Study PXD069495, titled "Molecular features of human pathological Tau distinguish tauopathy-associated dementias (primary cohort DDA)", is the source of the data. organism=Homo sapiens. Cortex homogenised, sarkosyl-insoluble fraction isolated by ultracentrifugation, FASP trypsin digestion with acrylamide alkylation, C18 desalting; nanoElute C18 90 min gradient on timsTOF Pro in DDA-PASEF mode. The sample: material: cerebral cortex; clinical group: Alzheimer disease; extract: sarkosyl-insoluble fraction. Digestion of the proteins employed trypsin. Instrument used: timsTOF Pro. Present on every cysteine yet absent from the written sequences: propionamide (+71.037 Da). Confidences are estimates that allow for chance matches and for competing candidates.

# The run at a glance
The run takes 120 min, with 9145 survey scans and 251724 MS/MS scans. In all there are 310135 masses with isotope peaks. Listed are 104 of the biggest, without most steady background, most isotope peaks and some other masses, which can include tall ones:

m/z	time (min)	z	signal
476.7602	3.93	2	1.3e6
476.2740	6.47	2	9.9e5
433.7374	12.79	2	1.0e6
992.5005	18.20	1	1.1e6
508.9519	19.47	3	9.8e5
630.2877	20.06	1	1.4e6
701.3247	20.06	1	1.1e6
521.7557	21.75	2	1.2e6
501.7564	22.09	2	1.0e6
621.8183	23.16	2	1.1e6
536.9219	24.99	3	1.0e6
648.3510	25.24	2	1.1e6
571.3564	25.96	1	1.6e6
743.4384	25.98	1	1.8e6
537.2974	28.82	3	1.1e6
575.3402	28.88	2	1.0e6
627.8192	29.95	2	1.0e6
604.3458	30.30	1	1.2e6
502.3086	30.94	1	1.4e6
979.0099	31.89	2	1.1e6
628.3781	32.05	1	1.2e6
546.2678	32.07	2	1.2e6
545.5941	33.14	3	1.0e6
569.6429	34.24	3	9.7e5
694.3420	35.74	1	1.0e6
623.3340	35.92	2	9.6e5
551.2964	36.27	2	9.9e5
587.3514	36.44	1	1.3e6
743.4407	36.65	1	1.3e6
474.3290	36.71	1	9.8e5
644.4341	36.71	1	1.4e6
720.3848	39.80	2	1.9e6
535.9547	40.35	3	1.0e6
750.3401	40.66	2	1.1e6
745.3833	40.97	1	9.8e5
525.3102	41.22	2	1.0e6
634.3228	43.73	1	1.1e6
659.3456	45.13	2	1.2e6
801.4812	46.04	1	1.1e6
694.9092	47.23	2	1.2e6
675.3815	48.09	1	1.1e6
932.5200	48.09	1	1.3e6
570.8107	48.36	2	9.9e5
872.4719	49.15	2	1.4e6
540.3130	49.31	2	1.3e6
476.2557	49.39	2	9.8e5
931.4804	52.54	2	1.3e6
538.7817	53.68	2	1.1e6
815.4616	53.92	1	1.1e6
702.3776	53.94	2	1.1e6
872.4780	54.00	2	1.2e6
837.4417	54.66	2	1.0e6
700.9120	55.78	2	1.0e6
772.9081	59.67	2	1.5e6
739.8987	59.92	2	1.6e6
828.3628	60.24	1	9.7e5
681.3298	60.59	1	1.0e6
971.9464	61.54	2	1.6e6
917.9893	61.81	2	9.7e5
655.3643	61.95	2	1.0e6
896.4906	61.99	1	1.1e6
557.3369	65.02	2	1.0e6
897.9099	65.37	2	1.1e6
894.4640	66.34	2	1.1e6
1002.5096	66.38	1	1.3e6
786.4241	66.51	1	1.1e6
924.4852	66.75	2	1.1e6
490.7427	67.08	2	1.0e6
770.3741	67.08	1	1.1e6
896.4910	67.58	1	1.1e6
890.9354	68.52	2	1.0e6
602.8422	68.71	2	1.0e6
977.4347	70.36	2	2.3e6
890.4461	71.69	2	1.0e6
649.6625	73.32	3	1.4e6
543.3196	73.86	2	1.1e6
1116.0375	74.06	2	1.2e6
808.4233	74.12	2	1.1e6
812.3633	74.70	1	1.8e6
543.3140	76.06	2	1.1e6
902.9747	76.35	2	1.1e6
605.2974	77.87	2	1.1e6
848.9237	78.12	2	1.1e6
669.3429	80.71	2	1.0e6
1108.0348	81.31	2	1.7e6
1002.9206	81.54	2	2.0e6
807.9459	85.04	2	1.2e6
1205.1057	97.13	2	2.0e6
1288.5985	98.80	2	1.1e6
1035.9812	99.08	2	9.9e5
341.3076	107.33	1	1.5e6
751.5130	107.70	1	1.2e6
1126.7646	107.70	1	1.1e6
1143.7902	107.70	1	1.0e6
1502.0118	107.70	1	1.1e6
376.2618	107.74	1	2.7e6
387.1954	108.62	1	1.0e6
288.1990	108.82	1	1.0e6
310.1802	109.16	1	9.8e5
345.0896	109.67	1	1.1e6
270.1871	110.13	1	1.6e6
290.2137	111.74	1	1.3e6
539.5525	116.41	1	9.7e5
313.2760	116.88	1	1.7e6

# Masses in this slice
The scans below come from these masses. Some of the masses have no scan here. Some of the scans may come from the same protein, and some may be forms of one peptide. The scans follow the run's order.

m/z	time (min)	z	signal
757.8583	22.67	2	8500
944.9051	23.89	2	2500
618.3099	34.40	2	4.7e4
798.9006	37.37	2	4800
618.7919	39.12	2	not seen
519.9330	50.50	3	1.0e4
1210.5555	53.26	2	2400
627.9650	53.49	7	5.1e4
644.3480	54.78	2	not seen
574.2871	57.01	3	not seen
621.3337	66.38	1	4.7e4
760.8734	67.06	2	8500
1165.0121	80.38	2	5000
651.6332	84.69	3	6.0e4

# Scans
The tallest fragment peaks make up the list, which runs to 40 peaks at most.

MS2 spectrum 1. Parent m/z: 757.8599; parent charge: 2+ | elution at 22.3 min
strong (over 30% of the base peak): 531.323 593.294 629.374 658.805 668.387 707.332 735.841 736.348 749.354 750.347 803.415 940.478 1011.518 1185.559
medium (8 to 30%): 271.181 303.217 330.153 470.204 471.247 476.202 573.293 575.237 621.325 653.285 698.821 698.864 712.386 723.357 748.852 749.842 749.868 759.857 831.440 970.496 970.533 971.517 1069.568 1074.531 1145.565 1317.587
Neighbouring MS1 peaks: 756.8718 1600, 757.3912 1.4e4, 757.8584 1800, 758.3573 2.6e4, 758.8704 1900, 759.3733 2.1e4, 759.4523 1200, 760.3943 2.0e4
Best hit: TPMCAHCNQVIR, 0.99
Source protein: PDZ and LIM domain protein 5 (PDLIM5, Q96HC4)
Marked peaks: y2-NH3 = 271.181 | b3 = 330.153 | b5 = 575.237 | y9++ = 593.294 | y5 = 629.374 | y10++ = 658.805 | y11-NH3++ = 698.821 | y11++ = 707.332 | p-H2O++ = 748.852 | p-NH3++ = 749.354 | y6 = 803.415 | y7 = 940.478 | y8 = 1011.518 | y9 = 1185.559

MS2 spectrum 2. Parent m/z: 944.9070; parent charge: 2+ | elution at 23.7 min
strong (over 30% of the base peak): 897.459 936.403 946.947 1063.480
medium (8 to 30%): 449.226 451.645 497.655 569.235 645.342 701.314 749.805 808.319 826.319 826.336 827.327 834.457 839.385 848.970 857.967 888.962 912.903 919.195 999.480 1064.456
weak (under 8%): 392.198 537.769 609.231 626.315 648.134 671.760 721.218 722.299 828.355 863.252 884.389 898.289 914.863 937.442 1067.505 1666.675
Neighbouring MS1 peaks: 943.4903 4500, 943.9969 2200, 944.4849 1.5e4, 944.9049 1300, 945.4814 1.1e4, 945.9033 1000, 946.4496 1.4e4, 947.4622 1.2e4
Best hit: HSQTDQEPM[+15.9949]CPVGMNK, 0.90
Source protein: Collagen alpha-2(IV) chain (COL4A2, P08572)
Marked peaks: y3 = 392.198 | b5 = 569.235 | y6 = 645.342 | b7-H2O = 808.319 | b7 = 826.336 | p-CH4SO++ = 912.903 | p-NH3++ = 936.403 | y9-CH4SO = 999.480 | y9 = 1063.480

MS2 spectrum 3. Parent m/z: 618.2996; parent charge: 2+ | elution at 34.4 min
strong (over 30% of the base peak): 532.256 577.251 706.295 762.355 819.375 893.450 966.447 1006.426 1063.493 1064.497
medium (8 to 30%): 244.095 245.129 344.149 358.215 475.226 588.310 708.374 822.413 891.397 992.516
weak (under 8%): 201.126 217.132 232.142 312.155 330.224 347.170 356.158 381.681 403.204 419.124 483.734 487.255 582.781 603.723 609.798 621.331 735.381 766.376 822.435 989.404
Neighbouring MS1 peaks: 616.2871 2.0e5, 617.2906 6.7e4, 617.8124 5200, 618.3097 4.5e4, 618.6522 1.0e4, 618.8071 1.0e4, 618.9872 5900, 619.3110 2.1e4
Best hit: ATPFIECNGGR, 0.99
Source protein: Collagen alpha-2(IV) chain (COL4A2, P08572)
Marked peaks: internal PF-CO = 217.132 | y2 = 232.142 | internal PF = 245.129 | internal PFI = 358.215 | y4 = 403.204 | y8++ = 483.734 | internal PFIE = 487.255 | y9++ = 532.256 | y5 = 577.251 | y10++ = 582.781 | y6 = 706.295 | y7 = 819.375 | y8 = 966.447 | y9 = 1063.493 | y9 13C = 1064.497

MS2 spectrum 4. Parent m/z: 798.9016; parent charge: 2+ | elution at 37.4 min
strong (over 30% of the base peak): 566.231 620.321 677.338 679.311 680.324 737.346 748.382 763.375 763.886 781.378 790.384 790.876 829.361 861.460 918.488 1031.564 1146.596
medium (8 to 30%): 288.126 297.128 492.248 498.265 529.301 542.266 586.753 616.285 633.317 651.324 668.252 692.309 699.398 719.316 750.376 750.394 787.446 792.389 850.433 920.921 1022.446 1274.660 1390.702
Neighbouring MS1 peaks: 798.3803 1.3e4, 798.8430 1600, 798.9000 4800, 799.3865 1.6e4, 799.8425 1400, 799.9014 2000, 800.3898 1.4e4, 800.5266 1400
Best hit: AHNQDLGLAGSCLAR, 0.99
Source protein: Collagen alpha-2(IV) chain (COL4A2, P08572)
Marked peaks: b5 = 566.231 | y5 = 620.321 | a6 = 651.324 | y6 = 677.338 | b6 = 679.311 | b7-NH3 = 719.316 | y7 = 748.382 | y14++ = 763.375 | p-NH3++ = 790.384 | y8 = 861.460 | y9 = 918.488 | y10 = 1031.564 | y11 = 1146.596 | y12 = 1274.660

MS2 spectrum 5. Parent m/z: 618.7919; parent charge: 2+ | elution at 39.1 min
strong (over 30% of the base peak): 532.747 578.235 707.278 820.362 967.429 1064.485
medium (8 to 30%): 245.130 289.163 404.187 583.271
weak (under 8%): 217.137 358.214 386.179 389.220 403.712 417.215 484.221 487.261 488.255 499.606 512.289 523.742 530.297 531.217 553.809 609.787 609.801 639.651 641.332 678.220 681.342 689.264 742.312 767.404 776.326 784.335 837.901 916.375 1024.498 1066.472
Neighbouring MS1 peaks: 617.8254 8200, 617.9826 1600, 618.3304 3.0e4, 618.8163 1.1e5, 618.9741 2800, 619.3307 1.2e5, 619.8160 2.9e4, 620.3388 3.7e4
Relative to scan 3, the neutral mass is about 0.98 Da heavier. Moved by the same mass: that scan's y4 to 404.187, y5 to 578.235, y6 to 707.278, y7 to 820.362, y8 to 967.429.
Best hit: ATPFIECN[+0.9840]GGR, 0.99
Source protein: Collagen alpha-2(IV) chain (COL4A2, P08572)
Marked peaks: internal PF = 245.130 | y3 = 289.163 | internal PFI = 358.214 | y4-H2O = 386.179 | a4 = 389.220 | y4 = 404.187 | b4 = 417.215 | y8++ = 484.221 | b5-H2O = 512.289 | y9-H2O++ = 523.742 | b5 = 530.297 | y9++ = 532.747 | y5 = 578.235 | y10++ = 583.271 | p-H2O++ = 609.787 | b6-H2O = 641.332 | y6-H2O = 689.264 | y6 = 707.278 | internal PFIECN[+0.9840] = 776.326 | y7 = 820.362 | y8 = 967.429 | y9 = 1064.485

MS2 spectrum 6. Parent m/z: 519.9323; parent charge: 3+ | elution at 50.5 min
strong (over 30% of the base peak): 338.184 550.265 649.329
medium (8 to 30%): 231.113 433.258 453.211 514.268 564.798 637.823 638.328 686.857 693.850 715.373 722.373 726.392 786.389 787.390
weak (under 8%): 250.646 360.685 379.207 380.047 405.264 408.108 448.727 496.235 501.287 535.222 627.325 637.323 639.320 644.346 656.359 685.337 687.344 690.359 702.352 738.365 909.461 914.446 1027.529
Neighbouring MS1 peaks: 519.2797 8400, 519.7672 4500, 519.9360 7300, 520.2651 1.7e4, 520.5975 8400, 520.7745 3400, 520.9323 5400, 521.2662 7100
Best hit: GPQFTLQHVPDYR, 0.99
Source protein: Protocadherin gamma-A1 (PCDHGA1, Q9Y5H4) (or a close relative)
Marked peaks: y2 = 338.184 | internal LQH = 379.207 | y7-H2O++ = 448.727 | y3 = 453.211 | y8++ = 514.268 | y4 = 550.265 | y9++ = 564.798 | b6-NH3 = 627.325 | y10++ = 638.328 | b6 = 644.346 | y5 = 649.329 | y11-NH3++ = 693.850 | y11++ = 702.352 | internal PQFTLQ = 715.373 | y6 = 786.389 | y6 13C = 787.390 | b8 = 909.461 | y7 = 914.446 | y8 = 1027.529

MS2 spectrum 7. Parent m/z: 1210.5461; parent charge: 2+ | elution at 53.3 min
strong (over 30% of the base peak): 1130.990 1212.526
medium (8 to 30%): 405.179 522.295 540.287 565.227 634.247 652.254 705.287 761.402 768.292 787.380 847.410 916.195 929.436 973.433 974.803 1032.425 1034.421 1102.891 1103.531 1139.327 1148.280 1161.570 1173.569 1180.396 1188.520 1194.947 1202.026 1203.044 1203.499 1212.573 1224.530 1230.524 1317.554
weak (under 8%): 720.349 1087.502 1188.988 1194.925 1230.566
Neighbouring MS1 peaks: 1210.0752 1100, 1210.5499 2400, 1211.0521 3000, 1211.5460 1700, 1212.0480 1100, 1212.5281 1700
Best hit: QSYGESPQLLSPTPTEGDQDDR, 0.90
Source protein: Isoform 3 of Actin-binding LIM protein 2 (ABLIM2, Q6H8Q1-3) (or a close relative)
Marked peaks: y3 = 405.179 | b5 = 565.227 | b6-H2O = 634.247 | b6 = 652.254 | y6 = 705.287 | b9-NH3 = 973.433 | y9 = 1032.425 | b10 = 1103.531 | p-NH3++ = 1202.026 | y11-H2O = 1212.526 | y11 = 1230.524 | y12 = 1317.554

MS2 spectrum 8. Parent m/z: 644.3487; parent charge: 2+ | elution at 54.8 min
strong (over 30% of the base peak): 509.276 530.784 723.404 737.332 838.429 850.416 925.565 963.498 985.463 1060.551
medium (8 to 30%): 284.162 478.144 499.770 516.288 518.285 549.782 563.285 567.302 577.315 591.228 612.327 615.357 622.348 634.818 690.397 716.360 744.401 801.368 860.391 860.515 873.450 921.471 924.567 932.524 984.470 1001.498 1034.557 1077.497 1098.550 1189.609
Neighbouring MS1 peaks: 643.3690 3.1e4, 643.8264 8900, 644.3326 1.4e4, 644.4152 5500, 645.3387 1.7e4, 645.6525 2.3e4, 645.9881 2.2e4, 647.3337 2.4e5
Best hit: VGAPLICCEIK, 0.99
Source protein: Long-chain-fatty-acid--CoA ligase 4 (ACSL4, O60488)
Marked peaks: internal CCE = 478.144 | y8++ = 530.784 | y4 = 563.285 | internal ICCE = 591.228 | y5 = 737.332 | internal PLICCE = 801.368 | y6 = 850.416 | y7 = 963.498 | y8 = 1060.551
Apparently also in the isolation window: STLM[+15.9949]DTLFNTK, charge 2, m/z 643.82; its peaks: y6 = 723.404 | y7 = 838.429 | y8 = 985.463 | y9 = 1098.550

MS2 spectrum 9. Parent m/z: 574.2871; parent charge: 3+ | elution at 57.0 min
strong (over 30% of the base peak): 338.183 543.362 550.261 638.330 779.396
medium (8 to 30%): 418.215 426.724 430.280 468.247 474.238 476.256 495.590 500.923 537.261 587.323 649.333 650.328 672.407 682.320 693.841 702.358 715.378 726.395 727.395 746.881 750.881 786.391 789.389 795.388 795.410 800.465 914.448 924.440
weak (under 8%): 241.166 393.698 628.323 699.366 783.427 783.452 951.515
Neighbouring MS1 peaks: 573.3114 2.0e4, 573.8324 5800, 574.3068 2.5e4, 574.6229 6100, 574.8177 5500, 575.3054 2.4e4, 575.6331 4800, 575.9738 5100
Relative to scan 6, the neutral mass is about 163.06 Da heavier. Recurring here: that scan's y2, y4, y5, y6, y7, y10++ and y11++.
Best hit: YGPQFTLQHVPDYR, 0.99
Source protein: Protocadherin gamma-A1 (PCDHGA1, Q9Y5H4) (or a close relative)
Marked peaks: y2 = 338.183 | y6++ = 393.698 | internal PQFT = 474.238 | y12+++ = 500.923 | y4 = 550.261 | internal PQFTL = 587.323 | y10++ = 638.330 | y5 = 649.333 | y11-NH3++ = 693.841 | y11++ = 702.358 | internal PQFTLQ = 715.378 | y12++ = 750.881 | y13++ = 779.396 | y6 = 786.391 | b7-H2O = 789.389 | y7 = 914.448

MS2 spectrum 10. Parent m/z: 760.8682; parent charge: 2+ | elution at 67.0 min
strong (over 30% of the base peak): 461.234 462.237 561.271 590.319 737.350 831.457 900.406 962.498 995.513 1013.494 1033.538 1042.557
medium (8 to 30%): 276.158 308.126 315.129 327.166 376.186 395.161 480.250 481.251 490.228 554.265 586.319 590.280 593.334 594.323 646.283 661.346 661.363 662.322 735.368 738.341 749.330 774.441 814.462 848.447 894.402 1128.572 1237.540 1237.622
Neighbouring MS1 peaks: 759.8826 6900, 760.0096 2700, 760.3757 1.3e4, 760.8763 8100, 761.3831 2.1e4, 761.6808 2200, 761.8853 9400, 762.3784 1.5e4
Best hit: SGYSLLYFEGQEK, 0.99
Source protein: Collagen alpha-2(IV) chain (COL4A2, P08572)
Marked peaks: y2 = 276.158 | b3 = 308.126 | internal EGQ = 315.129 | b4 = 395.161 | y4 = 461.234 | b5-H2O = 490.228 | y5 = 590.280 | y6 = 737.350 | y7 = 900.406 | y8 = 1013.494

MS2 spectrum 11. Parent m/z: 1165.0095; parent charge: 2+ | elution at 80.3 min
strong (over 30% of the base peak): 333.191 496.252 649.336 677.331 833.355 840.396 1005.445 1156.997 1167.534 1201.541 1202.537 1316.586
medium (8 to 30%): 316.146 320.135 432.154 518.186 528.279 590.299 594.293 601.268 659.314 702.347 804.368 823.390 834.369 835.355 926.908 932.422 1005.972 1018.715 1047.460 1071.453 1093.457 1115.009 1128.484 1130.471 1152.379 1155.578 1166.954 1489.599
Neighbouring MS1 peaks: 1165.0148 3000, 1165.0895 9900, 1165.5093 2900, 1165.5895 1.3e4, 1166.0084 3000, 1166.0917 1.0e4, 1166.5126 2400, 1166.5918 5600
Best hit: STMPFLYCNPGDVCYYASR, 0.99
Source protein: Collagen alpha-2(IV) chain (COL4A2, P08572)
Marked peaks: y3 = 333.191 | y4 = 496.252 | y10++ = 601.268 | a6 = 649.336 | y5 = 659.314 | b6 = 677.331 | y6 = 833.355 | b7 = 840.396 | y7 = 932.422 | y16++ = 1005.445 | y8 = 1047.460 | b9 = 1128.484 | y10 = 1201.541 | y10 13C = 1202.537 | y12 = 1489.599

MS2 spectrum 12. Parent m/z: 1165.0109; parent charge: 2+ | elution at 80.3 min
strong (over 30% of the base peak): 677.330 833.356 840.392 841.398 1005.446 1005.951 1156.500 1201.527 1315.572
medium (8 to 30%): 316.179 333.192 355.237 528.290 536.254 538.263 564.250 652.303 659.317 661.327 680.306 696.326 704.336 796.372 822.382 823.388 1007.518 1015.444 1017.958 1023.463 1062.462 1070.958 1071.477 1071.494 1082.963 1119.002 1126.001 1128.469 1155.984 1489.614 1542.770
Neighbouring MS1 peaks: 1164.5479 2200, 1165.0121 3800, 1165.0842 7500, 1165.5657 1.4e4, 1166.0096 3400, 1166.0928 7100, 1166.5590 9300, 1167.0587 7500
The same precursor as scan 11 and at about the same time. Recurring here: scan 11's b7, b9, y3, y5, y6, y10, y12 and y16++.
Best hit: STMPFLYCNPGDVCYYASR, 0.99
Source protein: Collagen alpha-2(IV) chain (COL4A2, P08572)
Marked peaks: y3 = 333.192 | a5 = 536.254 | b5 = 564.250 | y5 = 659.317 | b6 = 677.330 | b7-H2O = 822.382 | y6 = 833.356 | b7 = 840.392 | b7 13C = 841.398 | y16++ = 1005.446 | y16++ 13C = 1005.951 | y17-NH3++ = 1062.462 | y17++ = 1070.958 | b9 = 1128.469 | p-H2O++ = 1155.984 | p-NH3++ = 1156.500 | y10 = 1201.527 | y11 = 1315.572 | y12 = 1489.614

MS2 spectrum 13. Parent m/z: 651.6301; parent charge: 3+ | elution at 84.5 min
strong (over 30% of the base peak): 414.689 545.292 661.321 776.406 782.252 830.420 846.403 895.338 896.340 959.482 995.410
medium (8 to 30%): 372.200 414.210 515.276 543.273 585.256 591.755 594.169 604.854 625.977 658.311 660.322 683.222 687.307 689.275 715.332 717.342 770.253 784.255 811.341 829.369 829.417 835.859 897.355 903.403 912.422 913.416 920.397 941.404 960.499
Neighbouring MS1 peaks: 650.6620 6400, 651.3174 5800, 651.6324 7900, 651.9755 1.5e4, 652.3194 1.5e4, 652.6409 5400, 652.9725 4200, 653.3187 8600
Best hit: no reliable match

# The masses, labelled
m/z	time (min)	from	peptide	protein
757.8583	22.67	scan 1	TPMCAHCNQVIR	PDLIM5
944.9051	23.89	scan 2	HSQTDQEPM[+15.9949]CPVGMNK	COL4A2
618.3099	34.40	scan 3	ATPFIECNGGR	COL4A2
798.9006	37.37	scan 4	AHNQDLGLAGSCLAR	COL4A2
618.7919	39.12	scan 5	ATPFIECN[+0.9840]GGR	COL4A2
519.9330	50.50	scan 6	GPQFTLQHVPDYR	PCDHGA1 (or a close relative)
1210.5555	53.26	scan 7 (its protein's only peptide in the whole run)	QSYGESPQLLSPTPTEGDQDDR	ABLIM2 (or a close relative) (rests on one peptide)
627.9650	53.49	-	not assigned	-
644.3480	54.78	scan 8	VGAPLICCEIK	ACSL4
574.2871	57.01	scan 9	YGPQFTLQHVPDYR	PCDHGA1 (or a close relative)
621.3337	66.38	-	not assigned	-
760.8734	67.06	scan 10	SGYSLLYFEGQEK	COL4A2
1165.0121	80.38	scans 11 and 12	STMPFLYCNPGDVCYYASR	COL4A2
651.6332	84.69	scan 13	not assigned	-

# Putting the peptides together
- Scans 2, 3, 4, 5, 10, 11 and 12: 5 peptides of Collagen alpha-2(IV) chain (COL4A2, P08572). These scans cover residues 1495-1510, 1513-1540, 1542-1560 and 1652-1662 of its 1712 residues.
- Scans 6 and 9: 2 peptides of Protocadherin gamma-A1 (PCDHGA1, Q9Y5H4). These scans cover residues 878-891 of its 931 residues. Each could also come from a close relative.